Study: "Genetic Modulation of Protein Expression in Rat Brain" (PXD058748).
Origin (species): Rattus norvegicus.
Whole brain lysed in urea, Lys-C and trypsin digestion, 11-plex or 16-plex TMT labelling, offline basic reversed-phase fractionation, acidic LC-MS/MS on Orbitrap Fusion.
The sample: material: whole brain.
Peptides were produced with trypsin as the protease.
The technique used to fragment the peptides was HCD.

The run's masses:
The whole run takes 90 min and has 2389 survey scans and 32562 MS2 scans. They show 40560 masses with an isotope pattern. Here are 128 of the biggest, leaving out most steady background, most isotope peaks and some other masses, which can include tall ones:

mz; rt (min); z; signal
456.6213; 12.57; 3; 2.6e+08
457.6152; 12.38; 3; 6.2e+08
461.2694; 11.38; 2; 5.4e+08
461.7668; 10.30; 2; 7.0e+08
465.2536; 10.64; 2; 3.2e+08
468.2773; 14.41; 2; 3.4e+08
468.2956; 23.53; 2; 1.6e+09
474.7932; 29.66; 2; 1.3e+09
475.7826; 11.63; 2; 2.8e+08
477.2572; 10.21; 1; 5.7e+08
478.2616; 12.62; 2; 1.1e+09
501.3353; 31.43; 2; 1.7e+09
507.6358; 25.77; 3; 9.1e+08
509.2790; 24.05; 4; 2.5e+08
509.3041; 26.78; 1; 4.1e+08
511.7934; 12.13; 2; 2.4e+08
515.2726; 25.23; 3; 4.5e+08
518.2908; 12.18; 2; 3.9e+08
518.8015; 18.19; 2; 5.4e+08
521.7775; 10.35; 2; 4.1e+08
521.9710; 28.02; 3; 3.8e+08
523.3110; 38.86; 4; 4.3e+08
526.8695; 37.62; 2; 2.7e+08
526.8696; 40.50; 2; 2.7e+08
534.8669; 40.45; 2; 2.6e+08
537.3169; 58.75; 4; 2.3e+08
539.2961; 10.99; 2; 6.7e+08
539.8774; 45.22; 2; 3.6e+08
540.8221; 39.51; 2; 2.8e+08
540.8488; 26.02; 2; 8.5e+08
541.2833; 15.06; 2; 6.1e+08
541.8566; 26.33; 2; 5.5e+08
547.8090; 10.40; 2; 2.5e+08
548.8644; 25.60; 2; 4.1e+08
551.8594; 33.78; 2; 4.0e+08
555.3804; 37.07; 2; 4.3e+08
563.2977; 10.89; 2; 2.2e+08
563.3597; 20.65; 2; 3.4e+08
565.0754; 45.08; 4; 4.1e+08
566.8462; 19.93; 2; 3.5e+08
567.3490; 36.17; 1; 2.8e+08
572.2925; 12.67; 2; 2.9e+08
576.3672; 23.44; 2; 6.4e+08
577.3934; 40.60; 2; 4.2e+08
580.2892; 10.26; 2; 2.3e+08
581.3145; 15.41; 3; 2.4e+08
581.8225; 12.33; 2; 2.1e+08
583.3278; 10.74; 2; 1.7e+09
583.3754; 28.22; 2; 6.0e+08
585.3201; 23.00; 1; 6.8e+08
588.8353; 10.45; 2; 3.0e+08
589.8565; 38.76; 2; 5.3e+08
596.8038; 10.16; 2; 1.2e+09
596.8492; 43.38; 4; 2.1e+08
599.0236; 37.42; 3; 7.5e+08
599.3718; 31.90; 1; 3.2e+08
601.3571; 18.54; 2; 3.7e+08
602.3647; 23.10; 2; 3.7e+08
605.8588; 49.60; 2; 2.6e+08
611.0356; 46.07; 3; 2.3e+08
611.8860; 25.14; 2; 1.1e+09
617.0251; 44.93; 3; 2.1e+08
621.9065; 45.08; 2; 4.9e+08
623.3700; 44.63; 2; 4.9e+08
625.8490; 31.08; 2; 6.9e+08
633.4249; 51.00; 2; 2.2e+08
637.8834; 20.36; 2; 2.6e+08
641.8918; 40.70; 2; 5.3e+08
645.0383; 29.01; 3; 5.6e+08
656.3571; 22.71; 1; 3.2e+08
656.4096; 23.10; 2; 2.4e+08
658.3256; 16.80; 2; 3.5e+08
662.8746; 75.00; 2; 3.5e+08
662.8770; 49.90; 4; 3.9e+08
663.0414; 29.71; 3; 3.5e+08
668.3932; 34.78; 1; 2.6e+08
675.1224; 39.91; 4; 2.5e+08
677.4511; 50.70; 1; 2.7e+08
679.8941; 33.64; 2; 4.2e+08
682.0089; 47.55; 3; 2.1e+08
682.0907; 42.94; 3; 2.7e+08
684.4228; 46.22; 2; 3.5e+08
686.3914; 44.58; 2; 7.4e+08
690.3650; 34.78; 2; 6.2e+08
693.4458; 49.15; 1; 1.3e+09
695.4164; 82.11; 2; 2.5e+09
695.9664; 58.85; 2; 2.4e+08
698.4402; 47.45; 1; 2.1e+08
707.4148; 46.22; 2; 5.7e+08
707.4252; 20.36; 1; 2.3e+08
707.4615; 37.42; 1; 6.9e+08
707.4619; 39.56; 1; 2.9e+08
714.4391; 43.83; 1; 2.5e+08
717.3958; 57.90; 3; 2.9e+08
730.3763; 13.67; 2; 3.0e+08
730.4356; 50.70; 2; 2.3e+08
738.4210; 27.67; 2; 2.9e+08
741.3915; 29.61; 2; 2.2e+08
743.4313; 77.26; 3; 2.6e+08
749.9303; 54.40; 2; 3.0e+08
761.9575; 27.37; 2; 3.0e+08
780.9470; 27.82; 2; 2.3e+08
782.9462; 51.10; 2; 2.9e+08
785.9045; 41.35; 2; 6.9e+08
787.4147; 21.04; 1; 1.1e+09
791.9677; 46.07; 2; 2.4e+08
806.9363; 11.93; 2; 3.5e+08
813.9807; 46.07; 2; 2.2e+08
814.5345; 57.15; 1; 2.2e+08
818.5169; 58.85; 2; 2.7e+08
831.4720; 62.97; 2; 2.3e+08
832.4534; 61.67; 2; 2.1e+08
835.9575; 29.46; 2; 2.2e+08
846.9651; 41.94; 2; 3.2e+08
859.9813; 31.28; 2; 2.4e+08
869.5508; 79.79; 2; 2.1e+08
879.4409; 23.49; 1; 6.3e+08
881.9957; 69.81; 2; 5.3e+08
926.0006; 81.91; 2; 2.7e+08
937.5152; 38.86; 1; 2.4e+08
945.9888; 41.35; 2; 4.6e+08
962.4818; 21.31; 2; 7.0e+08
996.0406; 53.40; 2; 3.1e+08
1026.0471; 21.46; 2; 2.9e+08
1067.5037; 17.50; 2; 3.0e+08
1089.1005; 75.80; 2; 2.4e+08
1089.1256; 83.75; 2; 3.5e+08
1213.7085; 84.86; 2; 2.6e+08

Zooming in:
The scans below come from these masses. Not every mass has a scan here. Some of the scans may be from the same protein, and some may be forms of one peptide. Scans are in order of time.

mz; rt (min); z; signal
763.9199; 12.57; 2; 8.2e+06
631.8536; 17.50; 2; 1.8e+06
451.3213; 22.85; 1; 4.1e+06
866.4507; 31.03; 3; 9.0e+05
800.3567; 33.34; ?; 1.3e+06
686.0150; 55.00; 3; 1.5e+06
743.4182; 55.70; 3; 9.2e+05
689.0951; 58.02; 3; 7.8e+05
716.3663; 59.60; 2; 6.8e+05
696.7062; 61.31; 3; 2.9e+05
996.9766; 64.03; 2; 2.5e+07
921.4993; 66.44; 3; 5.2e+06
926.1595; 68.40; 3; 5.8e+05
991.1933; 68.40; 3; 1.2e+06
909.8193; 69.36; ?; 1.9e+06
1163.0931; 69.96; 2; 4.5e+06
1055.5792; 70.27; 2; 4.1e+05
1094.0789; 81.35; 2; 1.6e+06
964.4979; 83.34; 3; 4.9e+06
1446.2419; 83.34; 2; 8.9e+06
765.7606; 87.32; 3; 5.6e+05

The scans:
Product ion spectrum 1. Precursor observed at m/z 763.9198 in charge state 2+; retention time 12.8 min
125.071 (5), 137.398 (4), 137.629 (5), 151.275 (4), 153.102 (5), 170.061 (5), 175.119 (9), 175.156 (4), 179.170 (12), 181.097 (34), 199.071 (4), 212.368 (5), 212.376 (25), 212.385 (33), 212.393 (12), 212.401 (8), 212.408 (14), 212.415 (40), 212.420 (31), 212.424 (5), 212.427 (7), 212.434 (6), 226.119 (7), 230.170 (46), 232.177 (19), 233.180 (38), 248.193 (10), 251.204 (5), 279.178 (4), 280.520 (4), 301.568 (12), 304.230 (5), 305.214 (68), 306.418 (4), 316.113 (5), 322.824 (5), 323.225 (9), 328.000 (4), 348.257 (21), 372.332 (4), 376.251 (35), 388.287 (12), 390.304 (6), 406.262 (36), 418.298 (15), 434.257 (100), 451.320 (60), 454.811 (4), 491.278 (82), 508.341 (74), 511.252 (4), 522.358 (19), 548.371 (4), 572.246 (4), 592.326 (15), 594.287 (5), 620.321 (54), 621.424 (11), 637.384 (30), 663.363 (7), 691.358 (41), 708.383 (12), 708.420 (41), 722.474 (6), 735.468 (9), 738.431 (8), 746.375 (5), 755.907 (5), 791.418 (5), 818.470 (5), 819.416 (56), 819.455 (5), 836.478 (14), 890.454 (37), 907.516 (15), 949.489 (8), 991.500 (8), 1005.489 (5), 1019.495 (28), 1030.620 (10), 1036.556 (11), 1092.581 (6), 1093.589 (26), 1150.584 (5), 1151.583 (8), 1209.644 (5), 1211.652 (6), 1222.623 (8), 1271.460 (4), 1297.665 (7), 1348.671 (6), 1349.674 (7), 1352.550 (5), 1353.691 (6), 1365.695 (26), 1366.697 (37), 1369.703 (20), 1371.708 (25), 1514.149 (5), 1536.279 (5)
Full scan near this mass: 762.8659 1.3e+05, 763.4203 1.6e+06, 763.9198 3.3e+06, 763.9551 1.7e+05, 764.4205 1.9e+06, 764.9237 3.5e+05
Sequences that fit:
- (tmtpro)-ADEAQAEGK(tmtpro): confident, 99%
Ions assigned: 305.214 is cleaved tag | 316.113 is DEA internal | 348.257 is a1 | 376.251 is b1 | 451.320 is y1 | 491.278 is b2 | 508.341 is y2 | 592.326 is a3 | 620.321 is b3 | 637.384 is y3 | 663.363 is a4 | 691.358 is b4 | 708.420 is y4 | 791.418 is a5 | 818.470 is y5-H2O | 819.416 is b5 | 819.455 is y5-NH3 | 836.478 is y5 | 890.454 is b6 | 907.516 is y6 | 991.500 is a7 | 1019.495 is b7 | 1036.556 is y7 | 1151.583 is y8

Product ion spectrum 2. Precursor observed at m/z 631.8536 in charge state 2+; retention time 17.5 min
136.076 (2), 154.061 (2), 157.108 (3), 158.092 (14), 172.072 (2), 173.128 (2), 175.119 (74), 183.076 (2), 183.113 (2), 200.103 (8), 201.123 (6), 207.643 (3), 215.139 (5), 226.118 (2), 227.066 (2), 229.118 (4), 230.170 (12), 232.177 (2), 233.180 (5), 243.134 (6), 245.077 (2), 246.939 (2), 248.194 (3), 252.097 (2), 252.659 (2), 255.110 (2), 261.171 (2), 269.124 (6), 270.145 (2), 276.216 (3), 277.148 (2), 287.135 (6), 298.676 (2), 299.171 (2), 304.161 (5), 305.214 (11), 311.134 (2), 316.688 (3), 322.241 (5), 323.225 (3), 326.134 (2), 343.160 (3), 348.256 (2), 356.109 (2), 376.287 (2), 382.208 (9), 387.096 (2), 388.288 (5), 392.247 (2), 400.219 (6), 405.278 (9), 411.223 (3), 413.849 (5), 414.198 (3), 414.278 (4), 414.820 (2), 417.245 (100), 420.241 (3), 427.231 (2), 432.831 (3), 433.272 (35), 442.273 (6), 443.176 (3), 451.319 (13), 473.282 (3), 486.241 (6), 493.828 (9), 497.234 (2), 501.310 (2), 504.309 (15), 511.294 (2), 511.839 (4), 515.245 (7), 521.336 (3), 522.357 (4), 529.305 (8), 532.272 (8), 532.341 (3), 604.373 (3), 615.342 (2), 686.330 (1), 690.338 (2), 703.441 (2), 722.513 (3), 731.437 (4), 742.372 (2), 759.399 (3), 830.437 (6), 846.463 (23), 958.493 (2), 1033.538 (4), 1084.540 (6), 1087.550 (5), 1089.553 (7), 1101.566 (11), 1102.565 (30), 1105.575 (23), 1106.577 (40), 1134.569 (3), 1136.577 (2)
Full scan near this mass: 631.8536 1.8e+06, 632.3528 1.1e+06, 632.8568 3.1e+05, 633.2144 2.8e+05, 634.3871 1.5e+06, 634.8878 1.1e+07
Sequences that fit:
- (tmtpro)-QAQVDLER: probable, 85%
Ions assigned: 157.108 is y1-H2O | 158.092 is y1-NH3 | 175.119 is y1 | 200.103 is AQ internal | 201.123 is DL-CO internal | 215.139 is LE-CO internal | 229.118 is DL internal | 243.134 is LE internal | 287.135 is y2-NH3 | 299.171 is AQV internal | 304.161 is y2 | 305.214 is cleaved tag | 343.160 is QVD internal | 400.219 is y3-NH3 | 405.278 is a1 | 414.198 is AQVD internal | 417.245 is y3 | 433.272 is b1 | 504.309 is b2 | 515.245 is y4-NH3 | 532.272 is y4 | 604.373 is a3 | 615.342 is b3-NH3 | 703.441 is a4 | 731.437 is b4 | 742.372 is y6-NH3 | 759.399 is y6 | 830.437 is y7 | 846.463 is b5

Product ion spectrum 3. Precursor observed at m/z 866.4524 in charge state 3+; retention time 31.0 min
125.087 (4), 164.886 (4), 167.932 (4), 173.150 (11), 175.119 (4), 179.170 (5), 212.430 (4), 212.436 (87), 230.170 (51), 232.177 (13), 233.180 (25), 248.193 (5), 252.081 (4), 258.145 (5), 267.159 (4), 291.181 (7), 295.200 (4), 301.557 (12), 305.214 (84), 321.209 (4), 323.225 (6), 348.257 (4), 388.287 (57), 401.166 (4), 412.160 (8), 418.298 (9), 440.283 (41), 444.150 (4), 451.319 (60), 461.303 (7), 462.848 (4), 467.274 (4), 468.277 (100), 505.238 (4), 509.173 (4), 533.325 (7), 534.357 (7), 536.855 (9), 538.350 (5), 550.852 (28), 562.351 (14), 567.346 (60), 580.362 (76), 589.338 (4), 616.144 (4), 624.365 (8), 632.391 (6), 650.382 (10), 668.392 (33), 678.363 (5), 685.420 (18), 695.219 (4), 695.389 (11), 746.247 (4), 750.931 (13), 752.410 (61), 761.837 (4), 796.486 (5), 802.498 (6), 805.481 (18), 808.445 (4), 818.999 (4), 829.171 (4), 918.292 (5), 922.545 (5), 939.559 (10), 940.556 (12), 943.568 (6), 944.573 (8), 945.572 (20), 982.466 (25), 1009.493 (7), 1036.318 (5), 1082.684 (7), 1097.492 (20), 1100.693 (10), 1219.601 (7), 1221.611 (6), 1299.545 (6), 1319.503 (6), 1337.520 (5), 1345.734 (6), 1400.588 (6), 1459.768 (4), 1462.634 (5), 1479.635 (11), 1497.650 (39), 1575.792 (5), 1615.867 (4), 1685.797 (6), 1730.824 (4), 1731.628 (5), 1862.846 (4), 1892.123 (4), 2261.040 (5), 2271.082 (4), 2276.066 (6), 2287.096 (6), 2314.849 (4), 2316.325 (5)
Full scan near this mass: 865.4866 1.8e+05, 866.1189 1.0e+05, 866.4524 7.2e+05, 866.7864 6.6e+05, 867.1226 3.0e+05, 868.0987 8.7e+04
Sequences that fit:
- (tmtpro)-YVTK(tmtpro)PTSDDDDGDEK(tmtpro): confident, 99%
Ions assigned: 305.214 is cleaved tag | 401.166 is PTSD internal | 440.283 is a1 | 451.319 is y1 | 468.277 is b1 | 534.357 is TK(tmtpro) internal | 550.852 is b4^2 | 562.351 is y2-H2O | 567.346 is b2 | 580.362 is y2 | 650.382 is b3-H2O | 668.392 is b3 | 678.363 is y3-NH3 | 695.389 is y3 | 750.931 is b8^2 | 752.410 is y4 | 808.445 is b9^2 | 982.466 is y6 | 1009.493 is b13^2 | 1082.684 is b4-H2O | 1097.492 is y7 | 1100.693 is b4 | 1299.545 is y9 | 1400.588 is y10 | 1479.635 is y11-H2O | 1497.650 is y11 | 1615.867 is b9

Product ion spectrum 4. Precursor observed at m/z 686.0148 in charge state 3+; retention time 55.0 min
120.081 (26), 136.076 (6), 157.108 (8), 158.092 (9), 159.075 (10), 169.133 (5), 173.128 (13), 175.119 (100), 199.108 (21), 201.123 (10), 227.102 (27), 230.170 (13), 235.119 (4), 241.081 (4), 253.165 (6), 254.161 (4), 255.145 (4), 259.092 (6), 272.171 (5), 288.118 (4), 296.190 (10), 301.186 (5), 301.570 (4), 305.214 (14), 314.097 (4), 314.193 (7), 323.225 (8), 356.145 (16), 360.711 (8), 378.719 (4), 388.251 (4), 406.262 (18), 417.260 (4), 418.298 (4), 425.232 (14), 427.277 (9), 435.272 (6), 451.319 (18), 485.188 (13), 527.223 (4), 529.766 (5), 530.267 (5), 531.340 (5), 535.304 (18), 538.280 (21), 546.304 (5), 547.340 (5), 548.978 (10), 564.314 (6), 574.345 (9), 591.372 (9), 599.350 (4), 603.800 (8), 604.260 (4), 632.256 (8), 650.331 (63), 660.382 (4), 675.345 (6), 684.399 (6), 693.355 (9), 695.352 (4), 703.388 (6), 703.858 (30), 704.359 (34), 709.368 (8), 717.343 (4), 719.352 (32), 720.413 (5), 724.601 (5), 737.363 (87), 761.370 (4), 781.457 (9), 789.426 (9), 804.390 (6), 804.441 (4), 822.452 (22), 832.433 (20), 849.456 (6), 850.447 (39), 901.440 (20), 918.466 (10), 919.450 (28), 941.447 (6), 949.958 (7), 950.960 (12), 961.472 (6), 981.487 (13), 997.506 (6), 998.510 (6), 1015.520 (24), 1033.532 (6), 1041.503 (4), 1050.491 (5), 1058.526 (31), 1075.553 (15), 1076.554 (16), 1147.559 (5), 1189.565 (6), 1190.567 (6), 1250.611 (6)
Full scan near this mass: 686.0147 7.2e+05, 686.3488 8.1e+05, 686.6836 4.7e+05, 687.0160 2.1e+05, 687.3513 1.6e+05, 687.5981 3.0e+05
Sequences that fit:
- (tmtpro)-TEDSLMPEEEFLRR: confident, 99%
Ions assigned: 120.081 is imm. F | 157.108 is y1-H2O | 158.092 is y1-NH3 | 173.128 is SL-CO internal | 175.119 is y1 | 199.108 is PE-CO internal | 201.123 is SL internal | 227.102 is PE internal | 241.081 is EE-H2O internal | 259.092 is EE internal | 296.190 is y4^2 | 305.214 is cleaved tag | 314.193 is y2-NH3 | 356.145 is PEE internal | 360.711 is y5^2 | 406.262 is b1 | 417.260 is FLR internal | 425.232 is y6^2 | 427.277 is y3-NH3 | 485.188 is PEEE internal | 529.766 is y8-NH3^2 | 530.267 is y8-NH3^2 13C | 535.304 is b2 | 538.280 is y8^2 | 546.304 is EFLR internal | 574.345 is y4-NH3 | 591.372 is y4 | 603.800 is y9^2 | 632.256 is PEEEF internal | 650.331 is b3 | 703.388 is y5-NH3 | 703.858 is y11^2 | 704.359 is y11^2 13C | 709.368 is a4 | 719.352 is b4-H2O | 720.413 is y5 | 737.363 is b4 | 761.370 is y12^2 | 822.452 is a5 | 832.433 is b5-H2O | 849.456 is y6 | 850.447 is b5 | 961.472 is y7-NH3 | 981.487 is b6 | 1058.526 is y8-NH3 | 1075.553 is y8 | 1076.554 is y8 13C | 1189.565 is b8-H2O | 1190.567 is b8-H2O 13C

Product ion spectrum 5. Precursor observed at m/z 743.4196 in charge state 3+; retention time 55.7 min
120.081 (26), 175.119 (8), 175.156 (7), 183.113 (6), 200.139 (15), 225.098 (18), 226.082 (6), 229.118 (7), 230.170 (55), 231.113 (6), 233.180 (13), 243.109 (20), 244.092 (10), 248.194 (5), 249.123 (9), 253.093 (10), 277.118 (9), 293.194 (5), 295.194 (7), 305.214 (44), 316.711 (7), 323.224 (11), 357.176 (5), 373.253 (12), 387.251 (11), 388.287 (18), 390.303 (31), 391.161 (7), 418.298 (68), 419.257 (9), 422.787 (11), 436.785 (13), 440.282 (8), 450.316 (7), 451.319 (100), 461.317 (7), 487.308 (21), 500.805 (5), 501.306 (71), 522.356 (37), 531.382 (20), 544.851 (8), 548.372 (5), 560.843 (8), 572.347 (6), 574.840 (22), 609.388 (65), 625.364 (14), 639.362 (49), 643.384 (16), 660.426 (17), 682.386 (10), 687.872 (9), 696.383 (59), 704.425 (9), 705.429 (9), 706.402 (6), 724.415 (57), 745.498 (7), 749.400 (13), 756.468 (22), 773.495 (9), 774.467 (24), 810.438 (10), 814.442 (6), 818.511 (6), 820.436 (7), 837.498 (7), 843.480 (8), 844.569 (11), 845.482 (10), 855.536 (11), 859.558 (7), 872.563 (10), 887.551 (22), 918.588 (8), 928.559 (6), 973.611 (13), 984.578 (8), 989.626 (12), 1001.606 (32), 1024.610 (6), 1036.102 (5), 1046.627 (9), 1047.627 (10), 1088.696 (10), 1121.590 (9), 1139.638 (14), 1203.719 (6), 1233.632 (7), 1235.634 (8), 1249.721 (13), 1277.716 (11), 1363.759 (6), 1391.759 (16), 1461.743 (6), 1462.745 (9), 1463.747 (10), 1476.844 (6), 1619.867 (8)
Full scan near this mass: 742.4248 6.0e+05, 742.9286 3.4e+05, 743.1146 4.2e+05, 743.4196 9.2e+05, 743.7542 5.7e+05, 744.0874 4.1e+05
Sequences that fit:
- (tmtpro)-RQALVEFENIDSAK(tmtpro): confident, 99%
Ions assigned: 120.081 is imm. F | 226.082 is EN-H2O internal | 229.118 is VE internal | 244.092 is EN internal | 249.123 is EF-CO internal | 277.118 is EF internal | 295.194 is b2^2 | 305.214 is cleaved tag | 357.176 is ENI internal | 387.251 is b4^2 | 391.161 is FEN internal | 419.257 is y5^2 | 436.785 is b5^2 | 451.319 is y1 | 461.317 is b1 | 501.306 is b6^2 | 522.356 is y2 | 572.347 is b2-NH3 | 574.840 is b7^2 | 609.388 is y3 | 639.362 is b8^2 | 643.384 is b3-NH3 | 687.872 is b9-NH3^2 | 696.383 is b9^2 | 706.402 is y4-H2O | 724.415 is y4 | 745.498 is a4 | 756.468 is b4-NH3 | 773.495 is b4 | 810.438 is b11^2 | 837.498 is y5 | 844.569 is a5 | 855.536 is b5-NH3 | 872.563 is b5 | 973.611 is a6 | 984.578 is b6-NH3 | 1001.606 is b6 | 1249.721 is a8 | 1277.716 is b8 | 1363.759 is a9 | 1391.759 is b9 | 1619.867 is b11

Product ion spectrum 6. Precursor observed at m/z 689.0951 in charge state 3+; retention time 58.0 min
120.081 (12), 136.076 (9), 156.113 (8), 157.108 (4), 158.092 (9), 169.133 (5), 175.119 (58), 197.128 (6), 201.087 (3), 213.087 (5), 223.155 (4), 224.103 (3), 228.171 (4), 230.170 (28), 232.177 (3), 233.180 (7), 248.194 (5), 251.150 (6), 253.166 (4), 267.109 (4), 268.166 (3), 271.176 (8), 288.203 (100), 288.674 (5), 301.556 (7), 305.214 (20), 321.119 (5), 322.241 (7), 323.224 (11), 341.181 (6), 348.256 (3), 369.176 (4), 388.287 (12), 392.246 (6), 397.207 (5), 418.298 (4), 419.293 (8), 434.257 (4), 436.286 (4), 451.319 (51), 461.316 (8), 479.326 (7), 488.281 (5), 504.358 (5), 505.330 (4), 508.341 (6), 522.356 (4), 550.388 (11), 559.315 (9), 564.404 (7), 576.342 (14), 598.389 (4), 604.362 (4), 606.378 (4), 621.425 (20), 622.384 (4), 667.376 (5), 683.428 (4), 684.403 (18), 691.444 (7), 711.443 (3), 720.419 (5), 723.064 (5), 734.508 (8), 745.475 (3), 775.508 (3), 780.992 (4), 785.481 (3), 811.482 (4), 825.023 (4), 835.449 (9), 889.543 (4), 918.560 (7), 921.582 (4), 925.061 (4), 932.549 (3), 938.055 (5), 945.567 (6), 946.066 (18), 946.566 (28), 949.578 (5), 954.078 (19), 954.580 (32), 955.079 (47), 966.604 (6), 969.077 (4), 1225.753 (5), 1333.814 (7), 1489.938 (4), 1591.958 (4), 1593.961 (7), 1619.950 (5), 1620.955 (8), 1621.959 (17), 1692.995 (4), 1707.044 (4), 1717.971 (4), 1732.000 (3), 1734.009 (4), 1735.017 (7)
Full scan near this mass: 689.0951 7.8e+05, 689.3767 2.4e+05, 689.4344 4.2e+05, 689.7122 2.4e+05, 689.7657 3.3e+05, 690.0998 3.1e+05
Sequences that fit:
- (tmtpro)-RDLLFK(tmtpro)PVAELR: confident, 99%
Ions assigned: 120.081 is imm. F | 157.108 is y1-H2O | 158.092 is y1-NH3 | 175.119 is y1 | 268.166 is PVA internal | 271.176 is y2-NH3 | 288.203 is y2 | 288.674 is b2^2 | 305.214 is cleaved tag | 397.207 is PVAE internal | 461.316 is b1 | 488.281 is y4 | 559.315 is b2-NH3 | 576.342 is b2 | 667.376 is y6-NH3 | 683.428 is precursor-NH3^3 | 684.403 is y6 | 691.444 is b6^2 | 745.475 is y10^2 | 780.992 is b8-NH3^2 | 785.481 is b4-NH3 | 825.023 is b9^2 | 889.543 is b10^2 | 921.582 is a5 | 932.549 is b5-NH3 | 949.578 is b5 | 1489.938 is y10

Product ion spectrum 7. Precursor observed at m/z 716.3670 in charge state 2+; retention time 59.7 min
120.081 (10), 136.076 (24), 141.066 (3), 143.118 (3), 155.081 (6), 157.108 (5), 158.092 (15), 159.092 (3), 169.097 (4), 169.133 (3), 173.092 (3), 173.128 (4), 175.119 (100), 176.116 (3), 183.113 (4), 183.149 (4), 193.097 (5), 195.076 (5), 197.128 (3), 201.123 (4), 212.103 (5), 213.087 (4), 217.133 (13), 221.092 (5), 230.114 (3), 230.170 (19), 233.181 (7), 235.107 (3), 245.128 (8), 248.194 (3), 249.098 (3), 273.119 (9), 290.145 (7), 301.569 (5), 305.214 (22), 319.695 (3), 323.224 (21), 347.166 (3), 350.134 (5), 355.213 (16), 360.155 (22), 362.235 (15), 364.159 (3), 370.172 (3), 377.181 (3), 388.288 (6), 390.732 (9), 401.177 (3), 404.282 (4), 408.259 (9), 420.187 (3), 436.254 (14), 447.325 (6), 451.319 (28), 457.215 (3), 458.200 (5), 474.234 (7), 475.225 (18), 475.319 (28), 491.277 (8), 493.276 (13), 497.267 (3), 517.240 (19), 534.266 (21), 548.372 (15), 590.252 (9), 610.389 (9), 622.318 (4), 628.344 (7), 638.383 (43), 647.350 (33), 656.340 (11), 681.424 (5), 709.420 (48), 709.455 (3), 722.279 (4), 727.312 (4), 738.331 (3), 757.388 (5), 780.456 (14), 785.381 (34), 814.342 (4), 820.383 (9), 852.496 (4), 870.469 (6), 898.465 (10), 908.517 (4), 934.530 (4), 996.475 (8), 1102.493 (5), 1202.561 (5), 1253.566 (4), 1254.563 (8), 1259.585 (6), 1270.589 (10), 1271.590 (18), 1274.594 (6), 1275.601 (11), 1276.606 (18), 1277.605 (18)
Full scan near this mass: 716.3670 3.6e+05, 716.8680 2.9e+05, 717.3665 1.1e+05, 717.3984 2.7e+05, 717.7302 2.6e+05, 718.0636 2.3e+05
Sequences that fit:
- (tmtpro)-MGYELPFDR: probable, 90%
Ions assigned: 120.081 is imm. F | 136.076 is imm. Y | 157.108 is y1-H2O | 158.092 is y1-NH3 | 175.119 is y1 | 273.119 is y2-NH3 | 290.145 is y2 | 305.214 is cleaved tag | 350.134 is GYE internal | 360.155 is PFD internal | 408.259 is a1 | 420.187 is y3-NH3 | 436.254 is b1 | 493.276 is b2 | 517.240 is y4-NH3 | 534.266 is y4 | 628.344 is a3 | 647.350 is y5 | 656.340 is b3 | 757.388 is a4 | 785.381 is b4 | 870.469 is a5 | 898.465 is b5 | 996.475 is y8

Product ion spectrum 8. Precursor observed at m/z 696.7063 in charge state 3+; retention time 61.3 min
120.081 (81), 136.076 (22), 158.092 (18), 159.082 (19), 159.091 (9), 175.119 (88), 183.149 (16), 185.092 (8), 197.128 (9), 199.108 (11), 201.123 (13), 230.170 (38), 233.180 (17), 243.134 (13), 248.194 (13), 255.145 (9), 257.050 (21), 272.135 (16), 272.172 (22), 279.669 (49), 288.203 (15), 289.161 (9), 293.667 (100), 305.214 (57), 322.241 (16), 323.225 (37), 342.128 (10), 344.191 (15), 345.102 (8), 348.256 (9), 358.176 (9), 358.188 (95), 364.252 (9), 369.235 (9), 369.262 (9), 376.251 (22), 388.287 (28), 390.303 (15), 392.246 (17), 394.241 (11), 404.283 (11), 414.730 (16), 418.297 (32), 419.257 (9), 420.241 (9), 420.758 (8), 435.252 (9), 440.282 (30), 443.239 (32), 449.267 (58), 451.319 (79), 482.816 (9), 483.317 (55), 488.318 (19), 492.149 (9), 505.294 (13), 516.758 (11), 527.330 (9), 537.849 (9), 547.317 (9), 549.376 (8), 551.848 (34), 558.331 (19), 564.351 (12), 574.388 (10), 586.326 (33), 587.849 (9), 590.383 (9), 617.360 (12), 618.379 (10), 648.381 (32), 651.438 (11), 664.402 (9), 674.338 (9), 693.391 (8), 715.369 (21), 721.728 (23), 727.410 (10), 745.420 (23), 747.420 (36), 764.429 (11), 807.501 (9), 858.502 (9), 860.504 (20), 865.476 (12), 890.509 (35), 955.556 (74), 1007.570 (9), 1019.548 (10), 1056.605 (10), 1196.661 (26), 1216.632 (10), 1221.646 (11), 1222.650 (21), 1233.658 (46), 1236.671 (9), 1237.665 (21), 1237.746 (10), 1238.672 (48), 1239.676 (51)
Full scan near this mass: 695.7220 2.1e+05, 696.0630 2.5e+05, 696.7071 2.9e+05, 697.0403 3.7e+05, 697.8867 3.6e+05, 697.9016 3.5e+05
Sequences that fit:
- (tmtpro)-SGHELGM(ox)TPLQELSLR: confident, 99%
Ions assigned: 158.092 is y1-NH3 | 175.119 is y1 | 288.203 is y2 | 293.667 is b3^2 | 305.214 is cleaved tag | 358.188 is b4^2 | 364.252 is a1 | 392.246 is b1 | 414.730 is b5^2 | 443.239 is b6^2 | 449.267 is b2 | 488.318 is y4 | 516.758 is b7^2 | 558.331 is a3 | 586.326 is b3 | 617.360 is y5 | 715.369 is b4 | 727.410 is y6-H2O | 745.420 is y6 | 858.502 is y7 | 955.556 is y8 | 1056.605 is y9 | 1196.661 is y11-CH4SO

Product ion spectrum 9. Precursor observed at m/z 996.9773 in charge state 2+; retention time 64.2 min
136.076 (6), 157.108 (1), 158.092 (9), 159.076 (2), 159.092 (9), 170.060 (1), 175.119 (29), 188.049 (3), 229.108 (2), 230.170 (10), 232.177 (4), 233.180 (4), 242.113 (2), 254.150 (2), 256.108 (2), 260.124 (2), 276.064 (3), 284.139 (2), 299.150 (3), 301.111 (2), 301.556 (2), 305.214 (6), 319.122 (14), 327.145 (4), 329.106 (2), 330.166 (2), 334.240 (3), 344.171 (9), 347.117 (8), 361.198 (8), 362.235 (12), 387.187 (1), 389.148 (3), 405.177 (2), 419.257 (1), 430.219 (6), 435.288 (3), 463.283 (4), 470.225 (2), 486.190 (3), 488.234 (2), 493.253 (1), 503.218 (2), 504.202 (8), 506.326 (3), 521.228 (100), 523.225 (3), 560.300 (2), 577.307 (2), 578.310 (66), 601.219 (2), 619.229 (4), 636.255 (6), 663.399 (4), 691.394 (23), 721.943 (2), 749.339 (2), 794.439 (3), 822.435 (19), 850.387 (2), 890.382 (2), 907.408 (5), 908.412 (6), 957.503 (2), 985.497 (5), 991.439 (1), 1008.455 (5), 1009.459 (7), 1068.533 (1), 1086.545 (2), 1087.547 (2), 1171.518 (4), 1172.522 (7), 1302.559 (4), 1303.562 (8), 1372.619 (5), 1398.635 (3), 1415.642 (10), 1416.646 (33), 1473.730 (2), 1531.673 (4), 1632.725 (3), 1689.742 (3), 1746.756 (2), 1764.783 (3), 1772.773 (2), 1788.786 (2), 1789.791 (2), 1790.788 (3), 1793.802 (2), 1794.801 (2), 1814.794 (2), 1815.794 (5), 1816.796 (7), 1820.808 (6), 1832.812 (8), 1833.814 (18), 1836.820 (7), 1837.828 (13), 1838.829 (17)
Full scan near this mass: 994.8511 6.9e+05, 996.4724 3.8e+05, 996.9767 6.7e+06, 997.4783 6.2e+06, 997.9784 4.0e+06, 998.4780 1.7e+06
Sequences that fit:
- (tmtpro)-GTDIMYTGTLDC(cam)WR: confident, 99%
Ions assigned: 136.076 is imm. Y | 157.108 is y1-H2O | 158.092 is y1-NH3 | 159.076 is TG internal | 159.092 is imm. W | 175.119 is y1 | 242.113 is TGT-H2O internal | 260.124 is TGT internal | 276.064 is DC(cam) internal | 305.214 is cleaved tag | 319.122 is C(cam)W-CO internal | 330.166 is TDI internal | 334.240 is a1 | 344.171 is y2-NH3 | 347.117 is C(cam)W internal | 361.198 is y2 | 362.235 is b1 | 387.187 is GTLD internal | 389.148 is LDC(cam) internal | 435.288 is a2 | 463.283 is b2 | 503.218 is y3-H2O | 504.202 is y3-NH3 | 521.228 is y3 | 523.225 is DIMY internal | 560.300 is b3-H2O | 578.310 is b3 | 619.229 is y4-NH3 | 636.255 is y4 | 663.399 is a4 | 691.394 is b4 | 749.339 is y5 | 794.439 is a5 | 822.435 is b5 | 850.387 is y6 | 890.382 is y7-NH3 | 907.408 is y7 | 957.503 is a6 | 985.497 is b6 | 1008.455 is y8 | 1068.533 is b7-H2O | 1086.545 is b7 | 1087.547 is b7 13C | 1171.518 is y9 | 1302.559 is y10 | 1415.642 is y11

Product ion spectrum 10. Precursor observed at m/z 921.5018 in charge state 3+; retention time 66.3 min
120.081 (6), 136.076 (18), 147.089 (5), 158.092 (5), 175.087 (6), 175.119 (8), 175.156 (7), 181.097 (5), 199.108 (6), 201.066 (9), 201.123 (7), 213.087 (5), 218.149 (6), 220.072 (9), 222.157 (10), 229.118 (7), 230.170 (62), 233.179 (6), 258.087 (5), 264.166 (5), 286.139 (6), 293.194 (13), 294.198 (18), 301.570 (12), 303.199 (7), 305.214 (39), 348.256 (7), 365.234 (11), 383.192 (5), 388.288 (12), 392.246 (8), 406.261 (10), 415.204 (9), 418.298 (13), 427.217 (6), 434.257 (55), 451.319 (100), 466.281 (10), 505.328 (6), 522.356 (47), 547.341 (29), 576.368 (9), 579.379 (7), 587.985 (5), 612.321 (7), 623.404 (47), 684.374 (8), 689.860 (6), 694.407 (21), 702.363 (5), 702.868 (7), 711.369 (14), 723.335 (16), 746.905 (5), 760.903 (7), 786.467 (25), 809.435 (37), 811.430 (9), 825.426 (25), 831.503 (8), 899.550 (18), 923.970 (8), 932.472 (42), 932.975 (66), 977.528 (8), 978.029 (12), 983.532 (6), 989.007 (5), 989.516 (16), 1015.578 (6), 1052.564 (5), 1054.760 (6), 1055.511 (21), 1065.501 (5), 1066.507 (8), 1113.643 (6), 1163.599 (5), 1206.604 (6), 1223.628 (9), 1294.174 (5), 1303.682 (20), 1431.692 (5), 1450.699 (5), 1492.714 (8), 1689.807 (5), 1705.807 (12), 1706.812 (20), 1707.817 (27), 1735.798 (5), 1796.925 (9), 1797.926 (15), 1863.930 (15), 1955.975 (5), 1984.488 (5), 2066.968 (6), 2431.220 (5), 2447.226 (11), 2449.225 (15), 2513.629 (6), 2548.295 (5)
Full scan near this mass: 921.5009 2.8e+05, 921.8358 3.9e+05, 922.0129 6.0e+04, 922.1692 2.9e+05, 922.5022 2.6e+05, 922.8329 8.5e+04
Sequences that fit:
- (tmtpro)-EIFDSRGNPTVEVDLYTAK(tmtpro): confident, 99%
Ions assigned: 120.081 is imm. F | 136.076 is imm. Y | 181.097 is PT-H2O internal | 199.108 is PT internal | 201.123 is TV internal | 229.118 is VE internal | 303.199 is y3-H2O^2 | 305.214 is cleaved tag | 406.261 is a1 | 415.204 is SRGN internal | 427.217 is PTVE internal | 434.257 is b1 | 451.319 is y1 | 505.328 is y2-NH3 | 522.356 is y2 | 547.341 is b2 | 612.321 is b8^2 | 623.404 is y3 | 694.407 is b3 | 702.363 is b10-H2O^2 | 702.868 is b10-H2O^2 13C | 711.369 is b10^2 | 760.903 is b11^2 | 786.467 is y4 | 809.435 is b4 | 825.426 is b12^2 | 899.550 is y5 | 932.472 is b14^2 | 932.975 is b14^2 13C | 977.528 is y15^2 | 978.029 is y15^2 13C | 989.007 is b15^2 | 1052.564 is b6 | 1113.643 is y7 | 1206.604 is b8-NH3 | 1223.628 is b8 | 1863.930 is b14

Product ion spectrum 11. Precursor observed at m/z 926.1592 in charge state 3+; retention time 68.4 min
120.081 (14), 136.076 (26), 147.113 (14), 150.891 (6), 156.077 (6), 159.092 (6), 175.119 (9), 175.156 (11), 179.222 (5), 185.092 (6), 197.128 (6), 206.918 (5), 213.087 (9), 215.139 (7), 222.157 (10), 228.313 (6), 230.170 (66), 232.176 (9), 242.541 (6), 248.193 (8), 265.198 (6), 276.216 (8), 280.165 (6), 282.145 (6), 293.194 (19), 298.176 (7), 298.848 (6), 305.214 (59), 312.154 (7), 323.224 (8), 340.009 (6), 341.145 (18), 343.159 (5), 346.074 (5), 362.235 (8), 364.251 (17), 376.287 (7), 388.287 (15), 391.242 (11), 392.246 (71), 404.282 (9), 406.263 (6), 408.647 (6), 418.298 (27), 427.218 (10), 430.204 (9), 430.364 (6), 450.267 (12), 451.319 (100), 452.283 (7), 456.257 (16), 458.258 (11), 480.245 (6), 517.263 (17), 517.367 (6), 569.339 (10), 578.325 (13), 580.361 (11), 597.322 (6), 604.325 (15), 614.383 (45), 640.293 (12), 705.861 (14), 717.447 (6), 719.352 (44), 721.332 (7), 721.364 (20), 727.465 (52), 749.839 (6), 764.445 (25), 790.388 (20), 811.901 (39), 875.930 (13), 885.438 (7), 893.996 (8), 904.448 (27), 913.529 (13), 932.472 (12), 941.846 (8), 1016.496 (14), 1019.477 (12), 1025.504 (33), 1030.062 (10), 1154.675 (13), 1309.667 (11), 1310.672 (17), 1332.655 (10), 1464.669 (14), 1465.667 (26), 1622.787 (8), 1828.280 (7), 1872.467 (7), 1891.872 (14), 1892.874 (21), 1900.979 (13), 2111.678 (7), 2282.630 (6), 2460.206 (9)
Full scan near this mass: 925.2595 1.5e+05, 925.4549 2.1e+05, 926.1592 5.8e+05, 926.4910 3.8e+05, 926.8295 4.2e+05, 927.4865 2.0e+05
Sequences that fit:
- (tmtpro)-SPDDASRYITPDQLADLYK(tmtpro): confident, 99%
Ions assigned: 136.076 is imm. Y | 305.214 is cleaved tag | 341.145 is PDQ internal | 364.251 is a1 | 392.246 is b1 | 427.218 is ITPD internal | 430.204 is DASR internal | 451.319 is y1 | 517.263 is b7^2 | 604.325 is b3 | 614.383 is y2 | 640.293 is PDQLAD internal | 705.861 is b10^2 | 719.352 is b4 | 727.465 is y3 | 790.388 is b5 | 811.901 is b12^2 | 875.930 is b13^2 | 913.529 is y5 | 932.472 is b14^2 | 1016.496 is b7-NH3 | 1025.504 is b16^2 | 1154.675 is y7 | 1309.667 is b9 | 1310.672 is b9 13C | 1622.787 is b12

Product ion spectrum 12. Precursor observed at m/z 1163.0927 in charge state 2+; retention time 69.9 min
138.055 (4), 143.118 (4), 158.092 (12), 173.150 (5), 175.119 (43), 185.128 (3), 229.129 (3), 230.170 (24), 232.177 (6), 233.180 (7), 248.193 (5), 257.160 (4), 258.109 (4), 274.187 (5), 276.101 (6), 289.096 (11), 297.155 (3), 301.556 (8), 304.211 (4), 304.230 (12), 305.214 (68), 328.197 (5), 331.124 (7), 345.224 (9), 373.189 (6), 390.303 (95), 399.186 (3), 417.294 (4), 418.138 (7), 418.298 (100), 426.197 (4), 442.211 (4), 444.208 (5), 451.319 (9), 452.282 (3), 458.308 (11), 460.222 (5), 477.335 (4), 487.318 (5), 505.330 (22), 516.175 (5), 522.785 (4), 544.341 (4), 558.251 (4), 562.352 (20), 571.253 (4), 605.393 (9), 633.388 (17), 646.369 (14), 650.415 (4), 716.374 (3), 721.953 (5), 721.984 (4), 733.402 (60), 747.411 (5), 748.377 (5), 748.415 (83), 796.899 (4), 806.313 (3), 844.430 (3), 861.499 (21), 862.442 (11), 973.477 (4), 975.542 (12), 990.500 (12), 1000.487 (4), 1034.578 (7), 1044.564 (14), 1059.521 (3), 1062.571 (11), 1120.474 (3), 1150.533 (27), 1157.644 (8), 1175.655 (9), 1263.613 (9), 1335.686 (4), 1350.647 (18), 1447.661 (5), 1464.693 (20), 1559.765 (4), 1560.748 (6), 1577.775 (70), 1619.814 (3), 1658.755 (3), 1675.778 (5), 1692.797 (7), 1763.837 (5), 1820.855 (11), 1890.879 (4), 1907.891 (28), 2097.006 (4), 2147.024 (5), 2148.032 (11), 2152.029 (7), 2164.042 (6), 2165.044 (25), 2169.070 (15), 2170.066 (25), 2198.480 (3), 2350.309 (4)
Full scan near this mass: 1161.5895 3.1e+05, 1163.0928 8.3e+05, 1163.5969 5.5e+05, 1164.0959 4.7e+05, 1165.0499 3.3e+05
Sequences that fit:
- (tmtpro)-ISGADINSIC(cam)QESGMLAVR: confident, 99%
Ions assigned: 158.092 is y1-NH3 | 175.119 is y1 | 185.128 is LA internal | 257.160 is y2-NH3 | 258.109 is QE internal | 274.187 is y2 | 276.101 is SGM internal | 289.096 is C(cam)Q internal | 305.214 is cleaved tag | 328.197 is y3-NH3 | 331.124 is SGAD internal | 345.224 is y3 | 373.189 is GMLA internal | 390.303 is a1 | 418.138 is C(cam)QE internal | 418.298 is b1 | 458.308 is y4 | 477.335 is a2 | 487.318 is b2-H2O | 505.330 is b2 | 544.341 is b3-H2O | 562.352 is b3 | 605.393 is a4 | 633.388 is b4 | 646.369 is y6 | 716.374 is y7-NH3 | 733.402 is y7 | 748.415 is b5 | 844.430 is y8-H2O | 861.499 is b6 | 862.442 is y8 | 973.477 is y9-NH3 | 975.542 is b7 | 990.500 is y9 | 1034.578 is a8 | 1044.564 is b8-H2O | 1062.571 is b8 | 1150.533 is y10 | 1157.644 is b9-H2O | 1175.655 is b9 | 1263.613 is y11 | 1335.686 is b10 | 1350.647 is y12 | 1447.661 is y13-NH3 | 1464.693 is y13 | 1559.765 is y14-H2O | 1560.748 is y14-NH3 | 1577.775 is y14 | 1675.778 is y15-NH3 | 1692.797 is y15 | 1763.837 is y16 | 1820.855 is y17 | 1890.879 is y18-NH3 | 1907.891 is y18

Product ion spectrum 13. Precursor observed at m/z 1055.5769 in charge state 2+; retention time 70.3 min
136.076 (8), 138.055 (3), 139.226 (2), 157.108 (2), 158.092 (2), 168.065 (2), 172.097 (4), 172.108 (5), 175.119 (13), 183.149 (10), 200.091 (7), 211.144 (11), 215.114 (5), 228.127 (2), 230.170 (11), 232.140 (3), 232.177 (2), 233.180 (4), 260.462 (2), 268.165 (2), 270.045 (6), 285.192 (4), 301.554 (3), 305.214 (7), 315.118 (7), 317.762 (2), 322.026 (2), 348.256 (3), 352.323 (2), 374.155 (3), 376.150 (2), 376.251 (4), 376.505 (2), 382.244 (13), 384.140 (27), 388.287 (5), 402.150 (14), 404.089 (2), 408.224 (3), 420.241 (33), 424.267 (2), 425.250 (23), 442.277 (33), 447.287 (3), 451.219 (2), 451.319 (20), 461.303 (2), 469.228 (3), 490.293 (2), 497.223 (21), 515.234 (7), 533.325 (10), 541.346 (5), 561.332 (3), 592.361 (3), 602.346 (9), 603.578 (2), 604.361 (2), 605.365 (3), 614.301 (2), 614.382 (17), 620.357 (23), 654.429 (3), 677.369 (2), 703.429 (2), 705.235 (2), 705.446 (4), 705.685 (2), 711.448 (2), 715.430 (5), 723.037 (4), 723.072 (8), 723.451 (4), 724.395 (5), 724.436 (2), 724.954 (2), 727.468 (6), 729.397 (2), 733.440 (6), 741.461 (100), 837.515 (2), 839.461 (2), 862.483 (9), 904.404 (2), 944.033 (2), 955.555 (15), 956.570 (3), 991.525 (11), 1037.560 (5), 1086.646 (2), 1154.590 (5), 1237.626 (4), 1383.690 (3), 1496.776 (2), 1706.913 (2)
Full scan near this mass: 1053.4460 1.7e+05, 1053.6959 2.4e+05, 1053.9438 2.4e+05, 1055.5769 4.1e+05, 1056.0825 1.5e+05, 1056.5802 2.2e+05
Sequences that fit:
- (tmtpro)-DLSIEEYTQIYK(tmtpro): confident, 99%
Ions assigned: 136.076 is imm. Y | 305.214 is cleaved tag | 420.241 is b1 | 451.319 is y1 | 533.325 is b2 | 592.361 is a3 | 602.346 is b3-H2O | 614.382 is y2 | 620.357 is b3 | 705.446 is a4 | 715.430 is b4-H2O | 727.468 is y3 | 733.440 is b4 | 837.515 is y4-H2O | 862.483 is b5 | 956.570 is y5 | 991.525 is b6 | 1154.590 is b7 | 1237.626 is b8-H2O | 1383.690 is b9 | 1496.776 is b10

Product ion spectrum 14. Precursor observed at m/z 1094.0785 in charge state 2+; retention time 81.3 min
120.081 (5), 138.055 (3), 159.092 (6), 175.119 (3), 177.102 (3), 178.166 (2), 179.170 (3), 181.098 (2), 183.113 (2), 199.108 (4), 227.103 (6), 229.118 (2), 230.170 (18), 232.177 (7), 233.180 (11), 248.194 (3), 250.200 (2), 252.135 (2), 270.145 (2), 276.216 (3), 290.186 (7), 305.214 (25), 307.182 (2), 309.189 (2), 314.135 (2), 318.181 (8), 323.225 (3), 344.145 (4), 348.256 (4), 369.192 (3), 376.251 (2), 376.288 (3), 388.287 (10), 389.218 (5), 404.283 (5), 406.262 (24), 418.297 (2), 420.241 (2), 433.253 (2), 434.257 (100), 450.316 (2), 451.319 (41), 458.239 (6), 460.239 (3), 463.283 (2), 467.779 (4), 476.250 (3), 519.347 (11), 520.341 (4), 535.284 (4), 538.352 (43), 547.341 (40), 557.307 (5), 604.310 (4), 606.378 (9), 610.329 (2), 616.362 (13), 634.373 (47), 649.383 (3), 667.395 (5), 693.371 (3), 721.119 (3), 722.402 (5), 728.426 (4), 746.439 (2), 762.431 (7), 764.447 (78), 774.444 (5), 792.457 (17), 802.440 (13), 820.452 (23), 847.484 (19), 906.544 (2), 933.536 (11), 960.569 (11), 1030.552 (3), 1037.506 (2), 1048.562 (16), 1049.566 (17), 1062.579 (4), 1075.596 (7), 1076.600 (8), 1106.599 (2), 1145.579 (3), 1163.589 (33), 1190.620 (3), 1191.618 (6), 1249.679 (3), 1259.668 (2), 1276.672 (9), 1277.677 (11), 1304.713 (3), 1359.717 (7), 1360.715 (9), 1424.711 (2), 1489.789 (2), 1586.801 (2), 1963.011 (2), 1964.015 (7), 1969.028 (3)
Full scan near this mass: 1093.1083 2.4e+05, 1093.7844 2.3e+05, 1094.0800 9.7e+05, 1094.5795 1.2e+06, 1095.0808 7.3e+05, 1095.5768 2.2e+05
Sequences that fit:
- (tmtpro)-ELSWLDDLM(ox)PESK(tmtpro): confident, 99%
Ions assigned: 159.092 is imm. W | 199.108 is PE-CO internal | 227.103 is PE internal | 229.118 is LD internal | 305.214 is cleaved tag | 314.135 is PES internal | 344.145 is LDD internal | 406.262 is a1 | 434.257 is b1 | 451.319 is y1 | 519.347 is a2 | 520.341 is y2-H2O | 538.352 is y2 | 547.341 is b2 | 606.378 is a3 | 616.362 is b3-H2O | 634.373 is b3 | 649.383 is y3-H2O | 667.395 is y3 | 746.439 is y4-H2O | 764.447 is y4 | 792.457 is a4 | 802.440 is b4-H2O | 820.452 is b4 | 847.484 is y5-CH4SO | 933.536 is b5 | 960.569 is y6-CH4SO | 1030.552 is b6-H2O | 1048.562 is b6 | 1049.566 is b6 13C | 1075.596 is y7-CH4SO | 1076.600 is y7-CH4SO 13C | 1145.579 is b7-H2O | 1163.589 is b7 | 1190.620 is y8-CH4SO | 1276.672 is b8 | 1277.677 is b8 13C | 1359.717 is b9-CH4SO | 1360.715 is b9-CH4SO 13C | 1489.789 is y10-CH4SO

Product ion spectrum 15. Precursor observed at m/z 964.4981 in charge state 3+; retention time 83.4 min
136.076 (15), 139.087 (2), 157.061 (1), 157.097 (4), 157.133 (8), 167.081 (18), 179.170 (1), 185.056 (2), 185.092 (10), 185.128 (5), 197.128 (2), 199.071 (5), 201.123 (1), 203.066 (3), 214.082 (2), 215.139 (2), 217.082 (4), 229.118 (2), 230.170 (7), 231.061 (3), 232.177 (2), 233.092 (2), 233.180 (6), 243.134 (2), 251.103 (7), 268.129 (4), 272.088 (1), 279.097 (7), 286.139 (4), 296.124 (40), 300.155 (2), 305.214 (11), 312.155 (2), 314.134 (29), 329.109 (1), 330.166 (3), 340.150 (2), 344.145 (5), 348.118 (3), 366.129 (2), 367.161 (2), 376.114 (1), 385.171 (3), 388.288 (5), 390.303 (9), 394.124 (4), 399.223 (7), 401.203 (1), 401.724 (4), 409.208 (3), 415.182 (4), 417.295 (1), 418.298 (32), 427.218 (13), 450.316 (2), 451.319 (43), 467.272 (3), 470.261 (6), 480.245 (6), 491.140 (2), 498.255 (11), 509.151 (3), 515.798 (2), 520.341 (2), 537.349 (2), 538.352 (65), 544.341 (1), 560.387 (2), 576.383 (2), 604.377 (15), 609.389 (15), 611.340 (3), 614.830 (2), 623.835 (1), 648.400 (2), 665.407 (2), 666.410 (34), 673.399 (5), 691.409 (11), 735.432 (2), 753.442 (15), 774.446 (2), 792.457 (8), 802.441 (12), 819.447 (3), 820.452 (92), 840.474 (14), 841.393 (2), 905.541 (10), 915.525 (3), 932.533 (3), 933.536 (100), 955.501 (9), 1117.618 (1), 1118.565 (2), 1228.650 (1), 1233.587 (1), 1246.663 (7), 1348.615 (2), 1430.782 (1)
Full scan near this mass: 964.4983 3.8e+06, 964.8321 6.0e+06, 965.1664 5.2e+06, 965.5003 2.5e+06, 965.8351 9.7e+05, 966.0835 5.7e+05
Sequences that fit:
- (tmtpro)-LWSEIPSEIAIDDYDSSGASK(tmtpro): confident, 99%
Ions assigned: 136.076 is imm. Y | 157.097 is PS-CO internal | 157.133 is IA-CO internal | 167.081 is PS-H2O internal | 185.056 is DS-H2O internal | 185.092 is PS internal | 185.128 is IA internal | 199.071 is SE-H2O internal | 201.123 is ID-CO internal | 203.066 is DS internal | 215.139 is EI-CO internal | 217.082 is SE internal | 229.118 is ID internal | 231.061 is DD internal | 243.134 is EI internal | 251.103 is DY-CO internal | 279.097 is DY internal | 296.124 is PSE-H2O internal | 300.155 is AID internal | 305.214 is cleaved tag | 312.155 is SEI-H2O internal | 314.134 is PSE internal | 330.166 is SEI internal | 344.145 is IDD internal | 348.118 is YDS-H2O internal | 366.129 is YDS internal | 390.303 is a1 | 394.124 is DDY internal | 401.203 is SEIA internal | 415.182 is AIDD internal | 418.298 is b1 | 427.218 is SEIP internal | 451.319 is y1 | 498.255 is PSEIA internal | 509.151 is DDYD internal | 520.341 is y2-H2O | 538.352 is y2 | 576.383 is a2 | 604.377 is b2 | 609.389 is y3 | 611.340 is PSEIAI internal | 648.400 is y4-H2O | 666.410 is y4 | 673.399 is b3-H2O | 691.409 is b3 | 735.432 is y5-H2O | 753.442 is y5 | 792.457 is a4 | 802.441 is b4-H2O | 820.452 is b4 | 840.474 is y6 | 905.541 is a5 | 915.525 is b5-H2O | 933.536 is b5 | 955.501 is y7 | 1117.618 is b7 | 1118.565 is y8 | 1228.650 is b8-H2O | 1233.587 is y9 | 1246.663 is b8 | 1348.615 is y10 | 1430.782 is b10

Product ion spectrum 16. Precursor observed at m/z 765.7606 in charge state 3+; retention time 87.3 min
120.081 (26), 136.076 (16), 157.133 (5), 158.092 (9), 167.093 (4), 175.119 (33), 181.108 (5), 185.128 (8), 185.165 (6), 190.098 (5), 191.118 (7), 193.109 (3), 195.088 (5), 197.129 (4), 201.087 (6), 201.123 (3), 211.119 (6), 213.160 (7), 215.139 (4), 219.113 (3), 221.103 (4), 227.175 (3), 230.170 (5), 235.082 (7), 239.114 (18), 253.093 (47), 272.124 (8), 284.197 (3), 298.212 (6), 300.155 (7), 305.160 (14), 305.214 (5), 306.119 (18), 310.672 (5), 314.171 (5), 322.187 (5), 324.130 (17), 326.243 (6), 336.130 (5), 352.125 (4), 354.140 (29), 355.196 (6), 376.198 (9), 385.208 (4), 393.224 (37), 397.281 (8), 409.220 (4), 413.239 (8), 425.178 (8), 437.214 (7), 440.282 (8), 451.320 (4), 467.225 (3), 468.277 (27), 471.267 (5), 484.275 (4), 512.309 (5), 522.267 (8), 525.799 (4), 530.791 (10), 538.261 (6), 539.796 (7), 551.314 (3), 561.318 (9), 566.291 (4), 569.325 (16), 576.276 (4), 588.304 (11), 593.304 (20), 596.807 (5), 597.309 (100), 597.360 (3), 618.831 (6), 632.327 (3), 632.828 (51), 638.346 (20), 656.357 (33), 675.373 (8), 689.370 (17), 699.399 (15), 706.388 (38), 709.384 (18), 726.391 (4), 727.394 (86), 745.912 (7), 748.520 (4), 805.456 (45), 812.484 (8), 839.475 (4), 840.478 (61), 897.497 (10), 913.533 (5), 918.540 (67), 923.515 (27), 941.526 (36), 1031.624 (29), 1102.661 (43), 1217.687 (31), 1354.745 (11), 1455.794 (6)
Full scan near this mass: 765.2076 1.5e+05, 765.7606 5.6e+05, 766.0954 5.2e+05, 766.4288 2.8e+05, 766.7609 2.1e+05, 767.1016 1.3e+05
Sequences that fit:
- (tmtpro)-YTSALTHDAILVIAEAFR: confident, 99%
Ions assigned: 120.081 is imm. F | 136.076 is imm. Y | 157.133 is AL-CO internal | 158.092 is y1-NH3 | 175.119 is y1 | 185.128 is AL internal | 185.165 is LV-CO internal | 191.118 is AF-CO internal | 197.129 is LT-H2O internal | 201.087 is AE internal | 211.119 is TH-CO internal | 213.160 is LV internal | 215.139 is LT internal | 219.113 is AF internal | 221.103 is TH-H2O internal | 227.175 is IL internal | 239.114 is TH internal | 253.093 is HD internal | 272.124 is AEA internal | 284.197 is VIA internal | 298.212 is AIL internal | 300.155 is DAI internal | 305.160 is y2-NH3 | 305.214 is cleaved tag | 314.171 is IAE internal | 322.187 is y2 | 324.130 is HDA internal | 326.243 is ILV internal | 336.130 is THD-H2O internal | 354.140 is THD internal | 376.198 is y3-NH3 | 385.208 is IAEA internal | 393.224 is y3 | 397.281 is AILV internal | 413.239 is DAIL internal | 425.178 is THDA internal | 437.214 is HDAI internal | 440.282 is a1 | 467.225 is LTHD internal | 468.277 is b1 | 522.267 is y4 | 530.791 is b7-H2O^2 | 539.796 is b7^2 | 551.314 is b2-H2O | 569.325 is b2 | 576.276 is y5-NH3 | 588.304 is b8-H2O^2 | 593.304 is y5 | 597.309 is b8^2 | 632.828 is b9^2 | 638.346 is b3-H2O | 656.357 is b3 | 689.370 is b10^2 | 699.399 is a4 | 706.388 is y6 | 709.384 is b4-H2O | 727.394 is b4 | 745.912 is b11^2 | 805.456 is y7 | 812.484 is a5 | 840.478 is b5 | 913.533 is a6 | 918.540 is y8 | 923.515 is b6-H2O | 941.526 is b6 | 1031.624 is y9 | 1102.661 is y10 | 1217.687 is y11 | 1354.745 is y12 | 1455.794 is y13

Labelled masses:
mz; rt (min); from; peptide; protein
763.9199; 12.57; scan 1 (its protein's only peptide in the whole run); (tmtpro)-ADEAQAEGK(tmtpro); Bcl7a (rests on one peptide)
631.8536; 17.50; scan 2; (tmtpro)-QAQVDLER; Hip1
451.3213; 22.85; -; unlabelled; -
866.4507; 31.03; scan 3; (tmtpro)-YVTK(tmtpro)PTSDDDDGDEK(tmtpro); Usp11
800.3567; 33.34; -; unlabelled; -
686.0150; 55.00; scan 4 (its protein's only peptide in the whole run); (tmtpro)-TEDSLMPEEEFLRR; Sf3a1 (rests on one peptide)
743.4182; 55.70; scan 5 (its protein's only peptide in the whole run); (tmtpro)-RQALVEFENIDSAK(tmtpro); Hnrnpll (rests on one peptide)
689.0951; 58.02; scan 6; (tmtpro)-RDLLFK(tmtpro)PVAELR; Pfkp
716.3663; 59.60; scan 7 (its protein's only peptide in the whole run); (tmtpro)-MGYELPFDR; Hccs (rests on one peptide)
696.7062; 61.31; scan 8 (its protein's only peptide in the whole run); (tmtpro)-SGHELGM(ox)TPLQELSLR; Arfgef2 (rests on one peptide)
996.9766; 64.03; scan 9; (tmtpro)-GTDIMYTGTLDC(cam)WR; Slc25a5
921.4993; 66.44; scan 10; (tmtpro)-EIFDSRGNPTVEVDLYTAK(tmtpro); Eno1
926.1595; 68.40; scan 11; (tmtpro)-SPDDASRYITPDQLADLYK(tmtpro); Eno1
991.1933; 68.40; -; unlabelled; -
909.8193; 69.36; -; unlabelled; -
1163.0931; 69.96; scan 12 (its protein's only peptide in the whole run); (tmtpro)-ISGADINSIC(cam)QESGMLAVR; Psmc4 (rests on one peptide)
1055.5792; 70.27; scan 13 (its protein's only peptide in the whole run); (tmtpro)-DLSIEEYTQIYK(tmtpro); Rars2 (rests on one peptide)
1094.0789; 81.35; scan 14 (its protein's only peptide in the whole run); (tmtpro)-ELSWLDDLM(ox)PESK(tmtpro); Slc4a10 (or a close relative) (rests on one peptide)
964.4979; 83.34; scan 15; (tmtpro)-LWSEIPSEIAIDDYDSSGASK(tmtpro); Itpr1
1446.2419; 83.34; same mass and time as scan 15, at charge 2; (tmtpro)-LWSEIPSEIAIDDYDSSGASK(tmtpro); Itpr1
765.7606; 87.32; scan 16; (tmtpro)-YTSALTHDAILVIAEAFR; Gria3

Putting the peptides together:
- Scans 10 and 11: 2 peptides of Alpha-enolase (Eno1, P04764). These scans cover residues 10-28 and 263-281 of its 434 residues.